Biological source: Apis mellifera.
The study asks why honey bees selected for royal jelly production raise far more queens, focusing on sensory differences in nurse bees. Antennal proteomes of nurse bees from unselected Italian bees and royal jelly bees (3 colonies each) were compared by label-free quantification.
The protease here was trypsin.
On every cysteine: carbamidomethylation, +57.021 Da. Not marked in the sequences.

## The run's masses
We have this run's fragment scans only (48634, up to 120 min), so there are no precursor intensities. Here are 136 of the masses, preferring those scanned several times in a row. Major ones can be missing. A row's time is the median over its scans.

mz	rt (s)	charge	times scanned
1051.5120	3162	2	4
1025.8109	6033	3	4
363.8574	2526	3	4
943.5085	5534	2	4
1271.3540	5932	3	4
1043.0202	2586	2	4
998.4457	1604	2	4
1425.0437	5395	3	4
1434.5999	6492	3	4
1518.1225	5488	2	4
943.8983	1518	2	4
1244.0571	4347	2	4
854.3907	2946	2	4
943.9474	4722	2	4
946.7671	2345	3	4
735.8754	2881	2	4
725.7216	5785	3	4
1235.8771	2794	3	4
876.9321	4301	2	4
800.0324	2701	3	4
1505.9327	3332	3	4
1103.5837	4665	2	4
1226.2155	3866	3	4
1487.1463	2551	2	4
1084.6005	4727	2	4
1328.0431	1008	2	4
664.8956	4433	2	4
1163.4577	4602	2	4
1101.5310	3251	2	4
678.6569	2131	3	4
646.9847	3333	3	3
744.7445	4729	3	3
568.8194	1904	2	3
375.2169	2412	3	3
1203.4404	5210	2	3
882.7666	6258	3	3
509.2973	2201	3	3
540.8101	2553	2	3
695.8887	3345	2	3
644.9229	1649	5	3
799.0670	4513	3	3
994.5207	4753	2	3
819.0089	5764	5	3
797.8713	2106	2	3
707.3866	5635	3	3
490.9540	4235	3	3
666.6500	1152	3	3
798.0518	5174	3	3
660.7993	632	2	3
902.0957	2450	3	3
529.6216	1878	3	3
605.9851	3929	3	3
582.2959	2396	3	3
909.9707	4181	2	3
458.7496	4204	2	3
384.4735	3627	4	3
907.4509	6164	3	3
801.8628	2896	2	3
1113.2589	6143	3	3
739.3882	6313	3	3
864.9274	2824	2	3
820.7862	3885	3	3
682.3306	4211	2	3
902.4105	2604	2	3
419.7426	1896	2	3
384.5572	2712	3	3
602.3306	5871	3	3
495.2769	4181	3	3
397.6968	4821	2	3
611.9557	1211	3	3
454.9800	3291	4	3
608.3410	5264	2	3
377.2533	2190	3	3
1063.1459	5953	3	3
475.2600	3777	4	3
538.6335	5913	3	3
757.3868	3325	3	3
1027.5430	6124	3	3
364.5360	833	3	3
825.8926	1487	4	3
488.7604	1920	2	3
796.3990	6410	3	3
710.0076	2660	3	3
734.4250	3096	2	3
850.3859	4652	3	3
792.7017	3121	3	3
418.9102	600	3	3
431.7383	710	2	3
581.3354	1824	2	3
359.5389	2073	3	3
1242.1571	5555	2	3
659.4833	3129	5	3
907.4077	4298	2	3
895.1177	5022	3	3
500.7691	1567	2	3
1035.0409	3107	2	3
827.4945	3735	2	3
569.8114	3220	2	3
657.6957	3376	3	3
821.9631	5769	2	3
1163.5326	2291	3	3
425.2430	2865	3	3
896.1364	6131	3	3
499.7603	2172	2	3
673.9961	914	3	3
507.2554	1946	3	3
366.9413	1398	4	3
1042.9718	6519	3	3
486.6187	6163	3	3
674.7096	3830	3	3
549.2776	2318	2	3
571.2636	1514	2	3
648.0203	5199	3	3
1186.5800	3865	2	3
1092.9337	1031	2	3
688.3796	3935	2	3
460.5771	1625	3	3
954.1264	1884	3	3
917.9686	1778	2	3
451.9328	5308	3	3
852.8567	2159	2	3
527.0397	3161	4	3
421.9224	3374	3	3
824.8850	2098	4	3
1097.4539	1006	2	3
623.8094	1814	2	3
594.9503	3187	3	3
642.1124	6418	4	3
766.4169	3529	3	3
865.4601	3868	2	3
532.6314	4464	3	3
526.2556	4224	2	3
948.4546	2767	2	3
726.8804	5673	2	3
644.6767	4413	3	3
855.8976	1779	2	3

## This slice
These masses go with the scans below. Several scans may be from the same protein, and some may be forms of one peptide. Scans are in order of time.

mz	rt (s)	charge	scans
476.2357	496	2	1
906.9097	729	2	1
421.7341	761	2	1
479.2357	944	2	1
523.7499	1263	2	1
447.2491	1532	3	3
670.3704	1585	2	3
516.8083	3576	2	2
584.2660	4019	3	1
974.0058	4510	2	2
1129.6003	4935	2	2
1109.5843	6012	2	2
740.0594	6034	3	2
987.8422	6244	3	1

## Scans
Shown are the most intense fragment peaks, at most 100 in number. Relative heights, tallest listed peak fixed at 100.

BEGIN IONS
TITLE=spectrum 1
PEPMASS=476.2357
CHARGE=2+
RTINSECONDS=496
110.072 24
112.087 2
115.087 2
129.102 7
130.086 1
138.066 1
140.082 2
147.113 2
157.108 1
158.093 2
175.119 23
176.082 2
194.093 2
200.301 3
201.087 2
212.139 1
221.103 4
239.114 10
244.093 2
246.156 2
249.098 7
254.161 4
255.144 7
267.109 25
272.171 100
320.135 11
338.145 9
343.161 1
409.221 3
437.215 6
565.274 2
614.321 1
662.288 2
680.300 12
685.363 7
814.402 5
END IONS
Possible identities:
#1 HEAVQDPR, 99%
From: Cytochrome b-c1 complex subunit Rieske, mitochondrial (LOC411183, A0A7M7GK78)
Interpreted peaks: 110.072 imm H, 112.087 imm R-NH3, 157.108 y1-H2O, 158.093 y1-NH3, 175.119 y1, 201.087 int. EA, 239.114 a2, 244.093 int. QD, 249.098 b2-H2O, 254.161 y2-H2O, 255.144 y2-NH3, 267.109 b2, 272.171 y2, 320.135 b3-H2O, 338.145 b3, 343.161 int. VQD, 409.221 a4, 437.215 b4, 565.274 b5, 614.321 y5, 662.288 b6-H2O, 680.300 b6, 685.363 y6, 814.402 y7

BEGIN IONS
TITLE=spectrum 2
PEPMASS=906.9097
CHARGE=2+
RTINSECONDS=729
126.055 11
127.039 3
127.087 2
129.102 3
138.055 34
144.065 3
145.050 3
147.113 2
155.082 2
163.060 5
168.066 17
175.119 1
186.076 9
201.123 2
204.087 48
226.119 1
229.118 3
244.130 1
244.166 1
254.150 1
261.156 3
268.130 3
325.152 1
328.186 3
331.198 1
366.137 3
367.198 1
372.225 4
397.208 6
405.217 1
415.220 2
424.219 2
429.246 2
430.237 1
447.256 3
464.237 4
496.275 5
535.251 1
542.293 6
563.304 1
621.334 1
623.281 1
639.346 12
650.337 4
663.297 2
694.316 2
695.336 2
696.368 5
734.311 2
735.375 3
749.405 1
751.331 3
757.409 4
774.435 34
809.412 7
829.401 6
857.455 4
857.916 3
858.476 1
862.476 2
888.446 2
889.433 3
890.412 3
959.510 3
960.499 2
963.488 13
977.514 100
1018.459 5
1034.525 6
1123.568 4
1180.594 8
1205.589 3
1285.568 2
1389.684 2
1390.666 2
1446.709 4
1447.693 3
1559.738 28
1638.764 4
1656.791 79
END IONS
Possible identities:
#1 DLVSVN[+1038.3751]K, 90%
From: Transferrin (Tsf1, Q86PH6)
Interpreted peaks: 129.102 y1-H2O, 138.055 ox HexNAc fragment, 144.065 ox HexNAc fragment, 147.113 y1, 168.066 ox HexNAc-2H2O, 186.076 ox HexNAc-H2O, 201.123 a2, 204.087 ox HexNAc, 229.118 b2, 244.130 y2-NH3, 261.156 y2, 328.186 b3, 366.137 ox HexHexNAc, 397.208 b4-H2O, 415.220 b4, 429.246 y4-H2O, 447.256 y4, 496.275 b5-H2O, 774.435 Y0, 977.514 Y1, 1123.568 Y1+Fuc, 1180.594 Y2

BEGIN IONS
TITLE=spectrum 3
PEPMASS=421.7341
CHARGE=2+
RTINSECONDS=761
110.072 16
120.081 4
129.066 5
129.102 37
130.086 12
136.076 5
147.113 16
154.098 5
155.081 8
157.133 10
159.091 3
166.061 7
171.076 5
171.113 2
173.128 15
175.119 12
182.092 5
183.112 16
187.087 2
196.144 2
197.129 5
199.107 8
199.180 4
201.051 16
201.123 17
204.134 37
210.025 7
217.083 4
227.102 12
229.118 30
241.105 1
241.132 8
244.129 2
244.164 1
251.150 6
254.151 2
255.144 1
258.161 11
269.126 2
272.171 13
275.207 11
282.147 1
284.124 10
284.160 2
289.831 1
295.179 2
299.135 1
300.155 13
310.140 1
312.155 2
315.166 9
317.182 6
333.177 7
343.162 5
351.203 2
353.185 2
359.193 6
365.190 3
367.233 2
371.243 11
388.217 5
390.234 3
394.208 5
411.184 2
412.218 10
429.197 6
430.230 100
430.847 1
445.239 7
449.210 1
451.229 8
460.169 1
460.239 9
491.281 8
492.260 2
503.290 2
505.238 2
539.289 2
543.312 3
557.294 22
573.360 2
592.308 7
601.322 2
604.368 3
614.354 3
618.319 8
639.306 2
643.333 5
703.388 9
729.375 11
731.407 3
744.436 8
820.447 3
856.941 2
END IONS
Possible identities:
#1 LDAIPEGK, 99%
From: Cytochrome b-c1 complex subunit Rieske, mitochondrial (LOC411183, A0A7M7GK78)
Interpreted peaks: 129.102 y1-H2O, 130.086 y1-NH3, 147.113 y1, 201.123 a2, 204.134 y2, 229.118 b2, 282.147 b3-H2O, 284.124 int. PEG, 300.155 b3, 315.166 y3-H2O, 333.177 y3, 365.190 y7 2+, 412.218 y4-H2O, 430.230 y4, 543.312 y5, 614.354 y6, 729.375 y7

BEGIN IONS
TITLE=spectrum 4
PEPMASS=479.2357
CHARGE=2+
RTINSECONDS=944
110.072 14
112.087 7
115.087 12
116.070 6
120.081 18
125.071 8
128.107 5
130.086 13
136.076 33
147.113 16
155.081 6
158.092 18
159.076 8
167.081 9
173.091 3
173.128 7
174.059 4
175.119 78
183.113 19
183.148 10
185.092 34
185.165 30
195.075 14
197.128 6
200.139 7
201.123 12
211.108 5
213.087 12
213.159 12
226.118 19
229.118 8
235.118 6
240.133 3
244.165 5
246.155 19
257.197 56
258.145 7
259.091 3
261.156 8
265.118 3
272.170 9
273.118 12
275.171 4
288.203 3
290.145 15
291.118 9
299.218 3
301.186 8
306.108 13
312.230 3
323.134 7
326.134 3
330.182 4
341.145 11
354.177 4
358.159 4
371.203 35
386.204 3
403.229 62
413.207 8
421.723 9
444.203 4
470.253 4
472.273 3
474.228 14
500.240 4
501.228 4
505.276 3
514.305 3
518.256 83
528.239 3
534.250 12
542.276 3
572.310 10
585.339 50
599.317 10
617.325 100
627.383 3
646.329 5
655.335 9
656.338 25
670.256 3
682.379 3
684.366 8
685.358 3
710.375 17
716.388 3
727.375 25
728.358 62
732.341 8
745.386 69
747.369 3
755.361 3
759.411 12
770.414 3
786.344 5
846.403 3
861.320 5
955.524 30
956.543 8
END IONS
Possible identities:
#1 DPQVDLDR, 99%
From: Cytochrome b-c1 complex subunit Rieske, mitochondrial (LOC411183, A0A7M7GK78)
Interpreted peaks: 112.087 imm R-NH3, 158.092 y1-NH3, 175.119 y1, 185.092 a2, 195.075 b2-H2O, 201.123 int. DL-CO, 213.087 b2, 226.118 int. PQ, 229.118 int. DL, 273.118 y2-NH3, 290.145 y2, 323.134 b3-H2O, 341.145 b3, 386.204 y3-NH3, 403.229 y3, 413.207 y7-NH3 2+, 421.723 y7 2+, 501.228 y4-NH3, 518.256 y4, 599.317 y5-H2O, 617.325 y5, 727.375 y6-H2O, 728.358 y6-NH3, 745.386 y6

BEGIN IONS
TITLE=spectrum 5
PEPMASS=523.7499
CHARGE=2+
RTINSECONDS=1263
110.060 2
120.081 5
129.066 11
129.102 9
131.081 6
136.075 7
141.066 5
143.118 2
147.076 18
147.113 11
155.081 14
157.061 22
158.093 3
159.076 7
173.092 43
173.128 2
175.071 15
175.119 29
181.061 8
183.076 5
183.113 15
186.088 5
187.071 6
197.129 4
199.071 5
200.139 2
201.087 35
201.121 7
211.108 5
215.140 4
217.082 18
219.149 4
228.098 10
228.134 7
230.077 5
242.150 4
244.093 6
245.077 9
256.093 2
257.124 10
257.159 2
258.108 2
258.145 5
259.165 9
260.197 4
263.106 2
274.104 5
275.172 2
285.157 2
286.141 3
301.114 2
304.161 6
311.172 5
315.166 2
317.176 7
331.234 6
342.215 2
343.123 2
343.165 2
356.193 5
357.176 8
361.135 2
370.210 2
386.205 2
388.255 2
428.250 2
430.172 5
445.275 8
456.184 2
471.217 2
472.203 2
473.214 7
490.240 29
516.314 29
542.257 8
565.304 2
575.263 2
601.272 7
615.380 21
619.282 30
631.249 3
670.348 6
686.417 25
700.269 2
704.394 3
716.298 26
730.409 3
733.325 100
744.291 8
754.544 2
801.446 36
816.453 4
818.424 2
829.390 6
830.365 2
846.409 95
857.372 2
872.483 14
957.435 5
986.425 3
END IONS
Possible identities:
#1 AEINEWER, 99%
From: Transferrin (Tsf1, Q86PH6)
Interpreted peaks: 158.093 y1-NH3, 173.092 a2, 175.119 y1, 183.076 b2-H2O, 200.139 int. IN-CO, 201.087 b2, 228.134 int. IN, 244.093 int. NE, 304.161 y2, 357.176 int. EIN, 430.172 int. NEW, 473.214 y3-NH3, 490.240 y3, 601.272 y4-H2O, 619.282 y4, 716.298 y5-NH3, 733.325 y5, 829.390 y6-NH3, 846.409 y6, 957.435 y7-H2O

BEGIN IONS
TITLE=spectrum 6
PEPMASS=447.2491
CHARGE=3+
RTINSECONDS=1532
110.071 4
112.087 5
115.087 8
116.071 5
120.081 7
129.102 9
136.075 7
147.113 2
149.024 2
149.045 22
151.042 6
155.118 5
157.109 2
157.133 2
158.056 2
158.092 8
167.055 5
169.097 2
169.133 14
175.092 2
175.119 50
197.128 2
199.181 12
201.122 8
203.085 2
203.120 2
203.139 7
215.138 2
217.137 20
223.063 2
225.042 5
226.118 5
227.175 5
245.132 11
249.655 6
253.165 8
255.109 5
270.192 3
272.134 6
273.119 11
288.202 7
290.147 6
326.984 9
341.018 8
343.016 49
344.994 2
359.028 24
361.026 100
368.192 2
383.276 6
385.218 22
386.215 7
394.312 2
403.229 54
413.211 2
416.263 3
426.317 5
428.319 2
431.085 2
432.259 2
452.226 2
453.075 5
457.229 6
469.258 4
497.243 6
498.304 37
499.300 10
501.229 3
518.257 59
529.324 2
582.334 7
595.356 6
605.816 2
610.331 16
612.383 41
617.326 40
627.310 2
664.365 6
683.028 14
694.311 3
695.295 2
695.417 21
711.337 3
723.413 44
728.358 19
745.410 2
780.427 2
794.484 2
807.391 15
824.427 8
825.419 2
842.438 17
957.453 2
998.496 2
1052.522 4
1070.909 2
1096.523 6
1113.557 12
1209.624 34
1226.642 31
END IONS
Relative to scan 4, the neutral mass is about 382.27 Da heavier. Recurring here: scan 4's y1, y2, y3, y4 and y5. Shifted by that mass: that scan's b2 to 595.356 (b5 here), b3 to 723.413 (b6 here).
Possible identities:
#1 ILRDPQVDLDR, 99%
From: Cytochrome b-c1 complex subunit Rieske, mitochondrial (LOC411183, A0A7M7GK78)
Interpreted peaks: 112.087 imm R-NH3, 157.109 y1-H2O, 158.092 y1-NH3, 175.119 y1, 199.181 a2, 226.118 int. PQ, 227.175 b2, 249.655 b4 2+, 270.192 int. LR, 272.134 y2-H2O, 273.119 y2-NH3, 290.147 y2, 383.276 b3, 385.218 y3-H2O, 403.229 y3, 413.211 y7-NH3 2+, 469.258 b8 2+, 497.243 int. RDPQ, 498.304 b4, 501.229 y4-NH3, 518.257 y4, 595.356 b5, 617.326 y5, 695.417 a6, 723.413 b6, 728.358 y6-NH3, 824.427 y7-H2O, 825.419 y7-NH3, 842.438 y7, 957.453 y8, 1113.557 y9, 1209.624 y10-NH3, 1226.642 y10

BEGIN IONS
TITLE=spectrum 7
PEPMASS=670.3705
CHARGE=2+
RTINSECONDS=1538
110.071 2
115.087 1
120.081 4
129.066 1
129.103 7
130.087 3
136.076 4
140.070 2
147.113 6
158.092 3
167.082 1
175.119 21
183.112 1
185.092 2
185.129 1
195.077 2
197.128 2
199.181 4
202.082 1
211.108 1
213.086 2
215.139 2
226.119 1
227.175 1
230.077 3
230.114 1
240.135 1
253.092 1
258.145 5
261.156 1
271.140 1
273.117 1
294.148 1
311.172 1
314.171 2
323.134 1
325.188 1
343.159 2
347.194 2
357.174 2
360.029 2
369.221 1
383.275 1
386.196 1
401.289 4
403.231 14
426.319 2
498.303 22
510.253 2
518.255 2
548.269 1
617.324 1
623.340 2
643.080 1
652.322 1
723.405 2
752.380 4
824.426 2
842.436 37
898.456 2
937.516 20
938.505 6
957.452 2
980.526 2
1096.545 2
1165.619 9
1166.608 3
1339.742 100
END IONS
The same neutral mass as scan 6, in a different charge state and at about the same time. Recurring here: that scan's b4, b6, y1, y3, y4, y5, y7 and y8.
Possible identities:
#1 ILRDPQVDLDR, 99%
From: Cytochrome b-c1 complex subunit Rieske, mitochondrial (LOC411183, A0A7M7GK78)
Interpreted peaks: 158.092 y1-NH3, 175.119 y1, 185.092 int. DP-CO, 199.181 a2, 213.086 int. DP, 226.119 int. PQ, 227.175 b2, 273.117 y2-NH3, 325.188 int. PQV, 343.159 int. QVD, 383.275 b3, 403.231 y3, 498.303 b4, 518.255 y4, 617.324 y5, 723.405 b6, 824.426 y7-H2O, 842.436 y7, 937.516 b8, 957.452 y8, 1096.545 y9-NH3, 1165.619 b10

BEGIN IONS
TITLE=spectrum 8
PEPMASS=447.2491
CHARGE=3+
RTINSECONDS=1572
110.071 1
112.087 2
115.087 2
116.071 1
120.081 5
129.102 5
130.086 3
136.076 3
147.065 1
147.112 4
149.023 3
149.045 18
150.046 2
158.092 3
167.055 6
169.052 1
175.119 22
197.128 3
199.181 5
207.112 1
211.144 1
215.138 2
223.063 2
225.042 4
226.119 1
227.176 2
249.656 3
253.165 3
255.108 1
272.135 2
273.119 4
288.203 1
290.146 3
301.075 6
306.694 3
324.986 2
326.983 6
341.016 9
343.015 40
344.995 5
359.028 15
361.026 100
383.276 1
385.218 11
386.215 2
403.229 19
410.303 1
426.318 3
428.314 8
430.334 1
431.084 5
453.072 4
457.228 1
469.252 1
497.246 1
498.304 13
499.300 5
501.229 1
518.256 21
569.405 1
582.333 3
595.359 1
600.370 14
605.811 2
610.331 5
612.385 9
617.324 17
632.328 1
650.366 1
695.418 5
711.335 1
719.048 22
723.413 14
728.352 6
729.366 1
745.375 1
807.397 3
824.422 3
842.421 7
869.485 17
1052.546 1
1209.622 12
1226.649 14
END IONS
Same precursor as scan 6. Recurring here: that scan's b6, b8 2+, y1, y2, y3, y4, y5 and y10.
Possible identities:
#1 ILRDPQVDLDR, 99%
From: Cytochrome b-c1 complex subunit Rieske, mitochondrial (LOC411183, A0A7M7GK78)
Interpreted peaks: 112.087 imm R-NH3, 158.092 y1-NH3, 175.119 y1, 199.181 a2, 227.176 b2, 249.656 b4 2+, 272.135 y2-H2O, 273.119 y2-NH3, 290.146 y2, 383.276 b3, 385.218 y3-H2O, 403.229 y3, 469.252 b8 2+, 497.246 int. RDPQ, 498.304 b4, 501.229 y4-NH3, 518.256 y4, 595.359 b5, 617.324 y5, 695.418 a6, 723.413 b6, 728.352 y6-NH3, 745.375 y6, 824.422 y7-H2O, 1209.622 y10-NH3, 1226.649 y10

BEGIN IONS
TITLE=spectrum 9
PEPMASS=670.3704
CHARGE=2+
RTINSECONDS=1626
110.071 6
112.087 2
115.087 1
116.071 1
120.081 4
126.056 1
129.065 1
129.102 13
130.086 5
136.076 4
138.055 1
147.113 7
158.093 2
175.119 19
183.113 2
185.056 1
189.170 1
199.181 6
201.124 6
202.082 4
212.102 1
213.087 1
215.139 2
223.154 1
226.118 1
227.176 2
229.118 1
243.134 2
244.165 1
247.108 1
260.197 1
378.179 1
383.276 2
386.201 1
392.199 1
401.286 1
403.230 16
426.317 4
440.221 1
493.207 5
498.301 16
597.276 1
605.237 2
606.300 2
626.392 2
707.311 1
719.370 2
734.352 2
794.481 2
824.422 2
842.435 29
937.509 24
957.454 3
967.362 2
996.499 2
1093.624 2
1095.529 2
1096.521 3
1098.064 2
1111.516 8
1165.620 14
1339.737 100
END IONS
Same precursor as scan 7. The peaks in common include that scan's b3, b4, b8, b10, y1, y3, y7 and y8.
Possible identities:
#1 ILRDPQVDLDR, 99%
From: Cytochrome b-c1 complex subunit Rieske, mitochondrial (LOC411183, A0A7M7GK78)
Interpreted peaks: 112.087 imm R-NH3, 158.093 y1-NH3, 175.119 y1, 199.181 a2, 227.176 b2, 383.276 b3, 386.201 y3-NH3, 403.230 y3, 498.301 b4, 824.422 y7-H2O, 842.435 y7, 937.509 b8, 957.454 y8, 1165.620 b10, 1339.737 p

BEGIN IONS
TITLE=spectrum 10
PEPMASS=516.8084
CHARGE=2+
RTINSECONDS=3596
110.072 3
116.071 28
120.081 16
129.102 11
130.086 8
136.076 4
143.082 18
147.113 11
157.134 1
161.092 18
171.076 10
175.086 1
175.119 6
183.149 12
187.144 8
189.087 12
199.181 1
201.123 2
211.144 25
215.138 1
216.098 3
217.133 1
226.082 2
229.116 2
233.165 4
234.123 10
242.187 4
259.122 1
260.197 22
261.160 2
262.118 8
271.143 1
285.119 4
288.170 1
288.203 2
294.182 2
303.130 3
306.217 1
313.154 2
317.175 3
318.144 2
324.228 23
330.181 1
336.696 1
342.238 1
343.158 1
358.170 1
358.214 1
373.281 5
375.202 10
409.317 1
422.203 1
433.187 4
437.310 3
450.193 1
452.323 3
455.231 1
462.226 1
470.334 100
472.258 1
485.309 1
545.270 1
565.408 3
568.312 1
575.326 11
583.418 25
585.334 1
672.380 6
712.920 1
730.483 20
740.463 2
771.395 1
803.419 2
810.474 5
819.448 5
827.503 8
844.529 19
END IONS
Possible identities:
#1 STNFLPLLK, 99%
From: Cytochrome b-c1 complex subunit Rieske, mitochondrial (LOC411183, A0A7M7GK78)
Interpreted peaks: 120.081 imm F, 129.102 y1-H2O, 130.086 y1-NH3, 147.113 y1, 161.092 a2, 171.076 b2-H2O, 183.149 int. LP-CO, 189.087 b2, 211.144 int. LP, 216.098 int. TN, 233.165 int. FL-CO, 234.123 int. NF-CO, 242.187 y2-H2O, 260.197 y2, 261.160 int. FL, 262.118 int. NF, 285.119 b3-H2O, 303.130 b3, 324.228 int. LPL, 358.214 int. FLP, 373.281 y3, 375.202 int. NFL, 422.203 a4, 437.310 int. LPLL, 450.193 b4, 452.323 y4-H2O, 470.334 y4, 472.258 int. NFLP, 545.270 b5-H2O, 583.418 y5, 730.483 y6, 827.503 y7-NH3, 844.529 y7

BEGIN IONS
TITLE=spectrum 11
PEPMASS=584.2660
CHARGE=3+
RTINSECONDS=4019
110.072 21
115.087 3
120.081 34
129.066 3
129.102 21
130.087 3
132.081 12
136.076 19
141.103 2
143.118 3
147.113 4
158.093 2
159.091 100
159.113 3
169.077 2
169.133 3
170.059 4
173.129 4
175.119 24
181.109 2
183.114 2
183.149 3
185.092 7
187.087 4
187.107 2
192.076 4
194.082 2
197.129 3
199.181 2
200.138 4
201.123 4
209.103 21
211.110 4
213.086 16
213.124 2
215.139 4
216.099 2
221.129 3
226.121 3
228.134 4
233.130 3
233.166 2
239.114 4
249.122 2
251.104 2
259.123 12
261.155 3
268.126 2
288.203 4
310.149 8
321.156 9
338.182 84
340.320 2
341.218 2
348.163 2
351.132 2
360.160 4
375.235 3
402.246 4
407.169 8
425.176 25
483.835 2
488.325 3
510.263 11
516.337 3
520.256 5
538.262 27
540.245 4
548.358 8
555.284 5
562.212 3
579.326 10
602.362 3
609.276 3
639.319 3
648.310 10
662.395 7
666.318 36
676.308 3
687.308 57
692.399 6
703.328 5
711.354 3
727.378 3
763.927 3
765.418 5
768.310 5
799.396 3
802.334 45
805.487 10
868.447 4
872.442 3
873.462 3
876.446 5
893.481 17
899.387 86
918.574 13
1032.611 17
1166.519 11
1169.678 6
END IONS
Possible identities:
#1 AHTDIQWPDFSDYR, 99%
From: Cytochrome b-c1 complex subunit Rieske, mitochondrial (LOC411183, A0A7M7GK78)
Interpreted peaks: 110.072 imm H, 120.081 imm F, 136.076 imm Y, 158.093 y1-NH3, 159.091 imm W, 175.119 y1, 181.109 a2, 185.092 int. PD-CO, 209.103 b2, 213.086 int. PD, 239.114 int. HT, 310.149 b3, 321.156 y2-NH3, 338.182 y2, 407.169 b4-H2O, 425.176 b4, 510.263 a5, 520.256 b5-H2O, 538.262 b5, 540.245 y4, 562.212 int. PDFSD, 648.310 b6-H2O, 666.318 b6, 687.308 y5, 802.334 y6, 899.387 y7

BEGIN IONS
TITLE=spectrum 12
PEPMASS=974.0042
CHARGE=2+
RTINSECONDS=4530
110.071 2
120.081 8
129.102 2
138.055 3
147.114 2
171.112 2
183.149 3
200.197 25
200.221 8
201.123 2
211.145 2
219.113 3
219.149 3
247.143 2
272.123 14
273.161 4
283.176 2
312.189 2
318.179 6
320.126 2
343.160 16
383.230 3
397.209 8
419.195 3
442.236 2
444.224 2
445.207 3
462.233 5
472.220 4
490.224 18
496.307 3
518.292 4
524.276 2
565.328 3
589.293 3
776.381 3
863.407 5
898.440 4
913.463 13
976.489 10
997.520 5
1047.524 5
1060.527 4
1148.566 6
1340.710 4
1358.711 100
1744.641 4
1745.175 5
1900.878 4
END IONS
Possible identities:
#1 GDVAFVPLTALSEEGVQSK, 99%
From: Transferrin (Tsf1, Q86PH6)
Interpreted peaks: 120.081 imm F, 129.102 y1-H2O, 147.114 y1, 171.112 int. VA, 183.149 int. PL-CO, 201.123 int. LS, 211.145 int. PL, 219.113 int. AF, 219.149 int. FV-CO, 247.143 int. FV, 272.123 b3, 312.189 int. PLT, 318.179 int. VAF, 343.160 b4, 383.230 int. PLTA, 462.233 a5, 472.220 b5-H2O, 490.224 b5, 496.307 int. PLTAL, 518.292 y5, 524.276 y10 2+, 589.293 b6, 776.381 y7, 863.407 y8, 976.489 y9, 1047.524 y10, 1148.566 y11, 1340.710 y13-H2O, 1358.711 y13

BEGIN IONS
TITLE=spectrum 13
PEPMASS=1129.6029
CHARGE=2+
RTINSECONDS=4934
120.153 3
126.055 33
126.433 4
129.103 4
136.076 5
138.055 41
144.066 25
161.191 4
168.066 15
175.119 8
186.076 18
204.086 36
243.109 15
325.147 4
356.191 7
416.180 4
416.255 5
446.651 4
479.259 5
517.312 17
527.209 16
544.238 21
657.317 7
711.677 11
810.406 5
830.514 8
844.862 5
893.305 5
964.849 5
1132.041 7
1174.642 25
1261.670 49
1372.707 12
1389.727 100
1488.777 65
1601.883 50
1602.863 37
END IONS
Possible identities:
#1 SDVNQILVQSSQESLITGALR, 99%
From: Cytochrome b-c1 complex subunit Rieske, mitochondrial (LOC411183, A0A7M7GK78)
Interpreted peaks: 175.119 y1, 243.109 int. NQ, 356.191 int. NQI, 416.180 b4, 416.255 y4, 517.312 y5, 527.209 b5-NH3, 544.238 b5, 657.317 b6, 830.514 y8, 1174.642 y11, 1261.670 y12, 1372.707 y13-NH3, 1389.727 y13, 1488.777 y14, 1601.883 y15

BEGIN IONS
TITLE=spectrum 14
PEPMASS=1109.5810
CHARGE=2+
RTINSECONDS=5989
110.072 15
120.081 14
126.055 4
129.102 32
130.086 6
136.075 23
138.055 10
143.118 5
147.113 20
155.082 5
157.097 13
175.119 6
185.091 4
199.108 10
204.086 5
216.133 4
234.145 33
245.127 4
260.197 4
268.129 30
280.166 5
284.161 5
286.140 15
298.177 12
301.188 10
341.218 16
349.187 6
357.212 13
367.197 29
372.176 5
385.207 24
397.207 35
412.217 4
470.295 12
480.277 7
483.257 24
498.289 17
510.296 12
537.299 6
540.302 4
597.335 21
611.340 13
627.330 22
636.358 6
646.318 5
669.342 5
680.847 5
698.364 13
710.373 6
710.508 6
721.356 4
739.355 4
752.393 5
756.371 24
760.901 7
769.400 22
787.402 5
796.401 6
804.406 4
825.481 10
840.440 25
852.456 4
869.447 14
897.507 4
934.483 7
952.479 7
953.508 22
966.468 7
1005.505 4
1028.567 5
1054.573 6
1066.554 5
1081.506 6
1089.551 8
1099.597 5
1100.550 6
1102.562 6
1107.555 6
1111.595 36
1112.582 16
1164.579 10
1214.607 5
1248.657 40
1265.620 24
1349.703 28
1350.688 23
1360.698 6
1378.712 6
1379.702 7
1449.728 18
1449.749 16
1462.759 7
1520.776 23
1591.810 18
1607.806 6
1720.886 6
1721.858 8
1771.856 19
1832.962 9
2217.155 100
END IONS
Possible identities:
#1 SPTVLEELTHGTLAASTLYSK, 99%
From: Transferrin (Tsf1, Q86PH6)
Interpreted peaks: 110.072 imm H, 129.102 y1-H2O, 130.086 y1-NH3, 136.075 imm Y, 147.113 y1, 157.097 a2, 185.091 b2, 199.108 int. PT, 216.133 y2-H2O, 234.145 y2, 268.129 b3-H2O, 280.166 int. PTV-H2O, 286.140 b3, 298.177 int. PTV, 357.212 a4, 367.197 b4-H2O, 372.176 int. LEE, 385.207 b4, 397.207 y3, 470.295 a5, 480.277 b5-H2O, 498.289 b5, 510.296 y4, 540.302 int. PTVLE, 611.340 y5, 627.330 b6, 669.342 int. PTVLEE, 680.847 b13-H2O 2+, 698.364 y6, 752.393 y7-NH3, 756.371 b7, 760.901 b15 2+, 769.400 y7, 787.402 y15-H2O 2+, 796.401 y15 2+, 804.406 b16 2+, 840.440 y8, 869.447 b8, 952.479 b9-H2O, 953.508 y9, 1054.573 y10, 1089.551 b10-H2O, 1100.550 p-H2O 2+, 1107.555 b10, 1111.595 y11, 1164.579 b11, 1248.657 y12, 1265.620 b12, 1349.703 y13, 1360.698 b13-H2O, 1378.712 b13, 1449.749 b14, 1462.759 y14, 1520.776 b15, 1591.810 y15, 1607.806 b16, 1720.886 y16

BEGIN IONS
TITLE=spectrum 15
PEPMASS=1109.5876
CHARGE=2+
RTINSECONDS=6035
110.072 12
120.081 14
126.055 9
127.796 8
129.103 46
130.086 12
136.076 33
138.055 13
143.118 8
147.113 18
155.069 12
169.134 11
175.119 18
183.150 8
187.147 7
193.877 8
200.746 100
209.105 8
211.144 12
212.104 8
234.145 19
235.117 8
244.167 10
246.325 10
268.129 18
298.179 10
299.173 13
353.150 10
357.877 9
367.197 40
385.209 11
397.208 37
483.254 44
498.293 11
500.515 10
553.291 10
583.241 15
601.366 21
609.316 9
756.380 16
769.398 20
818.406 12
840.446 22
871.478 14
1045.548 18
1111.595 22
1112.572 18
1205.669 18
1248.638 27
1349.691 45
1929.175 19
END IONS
The same precursor as scan 14. Shared peaks include that scan's y1, y2, y3, y7, y8, y11, y12 and y13.
Possible identities:
#1 SPTVLEELTHGTLAASTLYSK, 99%
From: Transferrin (Tsf1, Q86PH6)
Interpreted peaks: 110.072 imm H, 129.103 y1-H2O, 130.086 y1-NH3, 136.076 imm Y, 147.113 y1, 234.145 y2, 268.129 b3-H2O, 367.197 b4-H2O, 385.209 b4, 397.208 y3, 498.293 b5, 609.316 b6-H2O, 756.380 b7, 769.398 y7, 840.446 y8, 1111.595 y11, 1248.638 y12, 1349.691 y13

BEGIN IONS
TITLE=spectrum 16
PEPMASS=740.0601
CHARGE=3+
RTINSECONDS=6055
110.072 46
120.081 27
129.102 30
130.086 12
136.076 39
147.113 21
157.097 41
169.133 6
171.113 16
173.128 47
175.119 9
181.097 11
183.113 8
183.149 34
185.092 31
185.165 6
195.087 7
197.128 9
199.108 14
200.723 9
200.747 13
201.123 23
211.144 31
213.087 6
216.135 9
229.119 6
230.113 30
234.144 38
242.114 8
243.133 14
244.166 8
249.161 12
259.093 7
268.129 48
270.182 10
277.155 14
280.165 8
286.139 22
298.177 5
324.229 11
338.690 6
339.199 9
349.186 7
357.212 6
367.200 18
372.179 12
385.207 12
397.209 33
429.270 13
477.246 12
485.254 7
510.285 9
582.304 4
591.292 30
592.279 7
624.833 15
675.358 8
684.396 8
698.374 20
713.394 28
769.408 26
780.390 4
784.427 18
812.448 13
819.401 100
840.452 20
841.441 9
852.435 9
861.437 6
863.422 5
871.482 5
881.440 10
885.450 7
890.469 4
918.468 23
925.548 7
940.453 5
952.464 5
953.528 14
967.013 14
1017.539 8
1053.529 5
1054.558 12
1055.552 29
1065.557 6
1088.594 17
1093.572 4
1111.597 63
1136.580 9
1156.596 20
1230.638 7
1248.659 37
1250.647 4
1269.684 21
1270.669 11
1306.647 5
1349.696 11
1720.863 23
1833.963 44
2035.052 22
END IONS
The same neutral mass as scan 15, at another charge and at about the same time. The peaks in common include that scan's y1, y2, y3, y7, y8, y11, y12 and y13.
Possible identities:
#1 SPTVLEELTHGTLAASTLYSK, 99%
From: Transferrin (Tsf1, Q86PH6)
Interpreted peaks: 110.072 imm H, 129.102 y1-H2O, 130.086 y1-NH3, 136.076 imm Y, 147.113 y1, 157.097 a2, 173.128 int. TV-CO, 183.113 int. TV-H2O, 185.092 b2, 195.087 int. HG, 199.108 y3 2+, 201.123 int. TV, 216.135 y2-H2O, 230.113 int. AAS, 234.144 y2, 243.133 int. LE, 249.161 int. LY-CO, 259.093 int. EE, 268.129 b3-H2O, 277.155 int. LY, 280.165 int. PTV-H2O, 286.139 b3, 298.177 int. PTV, 357.212 a4, 367.200 b4-H2O, 372.179 int. LEE, 385.207 b4, 397.209 y3, 510.285 y4, 624.833 y12 2+, 675.358 y13 2+, 698.374 y6, 769.408 y7, 840.452 y8, 852.435 y16-NH3 2+, 953.528 y9, 967.013 y18 2+, 1017.539 y19 2+, 1111.597 y11, 1230.638 y12-H2O, 1248.659 y12, 1349.696 y13, 1720.863 y16, 1833.963 y17

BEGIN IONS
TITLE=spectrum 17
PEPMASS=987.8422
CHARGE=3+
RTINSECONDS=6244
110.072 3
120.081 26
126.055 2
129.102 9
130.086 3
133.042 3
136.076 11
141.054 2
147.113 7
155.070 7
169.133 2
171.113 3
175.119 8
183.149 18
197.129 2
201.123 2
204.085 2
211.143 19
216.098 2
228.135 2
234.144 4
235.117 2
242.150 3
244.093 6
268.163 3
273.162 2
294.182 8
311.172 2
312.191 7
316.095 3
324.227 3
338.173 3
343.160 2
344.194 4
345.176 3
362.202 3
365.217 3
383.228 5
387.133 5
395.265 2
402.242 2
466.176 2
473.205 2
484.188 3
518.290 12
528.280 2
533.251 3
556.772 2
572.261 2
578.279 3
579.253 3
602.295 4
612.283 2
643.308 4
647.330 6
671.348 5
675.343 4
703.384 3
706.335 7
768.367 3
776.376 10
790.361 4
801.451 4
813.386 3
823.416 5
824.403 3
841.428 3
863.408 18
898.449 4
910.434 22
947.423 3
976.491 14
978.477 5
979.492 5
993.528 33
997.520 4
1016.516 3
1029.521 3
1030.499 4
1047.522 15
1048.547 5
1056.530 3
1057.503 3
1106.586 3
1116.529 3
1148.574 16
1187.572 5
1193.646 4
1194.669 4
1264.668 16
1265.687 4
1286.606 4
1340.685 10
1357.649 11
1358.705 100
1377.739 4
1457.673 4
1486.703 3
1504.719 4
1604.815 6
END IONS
Relative to scan 12, the neutral mass is about 1014.51 Da heavier. Recurring here: that scan's y1, y5, y7, y8, y9, y10, y11 and y13.
Possible identities:
#1 GALSCLLDGKGDVAFVPLTALSEEGVQSK, 99%
From: Transferrin (Tsf1, Q86PH6)
Interpreted peaks: 120.081 imm F, 129.102 y1-H2O, 130.086 y1-NH3, 133.042 imm C(cam), 147.113 y1, 169.133 int. VP-CO, 171.113 int. VA, 183.149 int. PL-CO, 197.129 int. VP, 201.123 int. LS, 211.143 int. PL, 216.098 int. QS, 228.135 int. VQ, 234.144 y2, 242.150 b3, 294.182 int. PLT-H2O, 311.172 b4-H2O, 312.191 int. PLT, 343.160 int. GDVA, 344.194 y3-H2O, 345.176 y3-NH3, 362.202 y3, 383.228 int. PLTA, 518.290 y5, 602.295 b6, 647.330 y6, 671.348 y13-NH3 2+, 776.376 y7, 863.408 y8, 976.491 y9, 993.528 b20 2+, 997.520 b10-H2O, 1029.521 y10-H2O, 1030.499 y10-NH3, 1047.522 y10, 1148.574 y11, 1187.572 b12, 1340.685 y13-H2O, 1358.705 y13

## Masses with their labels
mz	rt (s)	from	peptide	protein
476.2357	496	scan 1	HEAVQDPR	Cytochrome b-c1 complex subunit Rieske, mitochondrial (A0A7M7GK78)
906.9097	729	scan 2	DLVSVN[+1038.3751]K	Tsf1
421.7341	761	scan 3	LDAIPEGK	Cytochrome b-c1 complex subunit Rieske, mitochondrial (A0A7M7GK78)
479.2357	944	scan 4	DPQVDLDR	Cytochrome b-c1 complex subunit Rieske, mitochondrial (A0A7M7GK78)
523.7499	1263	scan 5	AEINEWER	Tsf1
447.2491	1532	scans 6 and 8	ILRDPQVDLDR	Cytochrome b-c1 complex subunit Rieske, mitochondrial (A0A7M7GK78)
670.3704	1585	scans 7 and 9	ILRDPQVDLDR	Cytochrome b-c1 complex subunit Rieske, mitochondrial (A0A7M7GK78)
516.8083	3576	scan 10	STNFLPLLK	Cytochrome b-c1 complex subunit Rieske, mitochondrial (A0A7M7GK78)
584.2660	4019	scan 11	AHTDIQWPDFSDYR	Cytochrome b-c1 complex subunit Rieske, mitochondrial (A0A7M7GK78)
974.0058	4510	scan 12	GDVAFVPLTALSEEGVQSK	Tsf1
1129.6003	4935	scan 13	SDVNQILVQSSQESLITGALR	Cytochrome b-c1 complex subunit Rieske, mitochondrial (A0A7M7GK78)
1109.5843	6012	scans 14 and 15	SPTVLEELTHGTLAASTLYSK	Tsf1
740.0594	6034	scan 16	SPTVLEELTHGTLAASTLYSK	Tsf1
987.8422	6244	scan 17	GALSCLLDGKGDVAFVPLTALSEEGVQSK	Tsf1

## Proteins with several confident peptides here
- Scans 1, 3, 4, 6, 7, 8, 9, 10, 11 and 13: 7 peptides of Cytochrome b-c1 complex subunit Rieske, mitochondrial (LOC411183, A0A7M7GK78). These scans cover residues 7-15, 42-62, 79-100, 156-163 and 194-204 of its 274 residues.
- Scans 2, 5, 12, 14, 15, 16 and 17: 5 peptides of Transferrin (Tsf1, Q86PH6). These scans cover residues 578-606, 618-625, 643-663 and 688-694 of its 712 residues.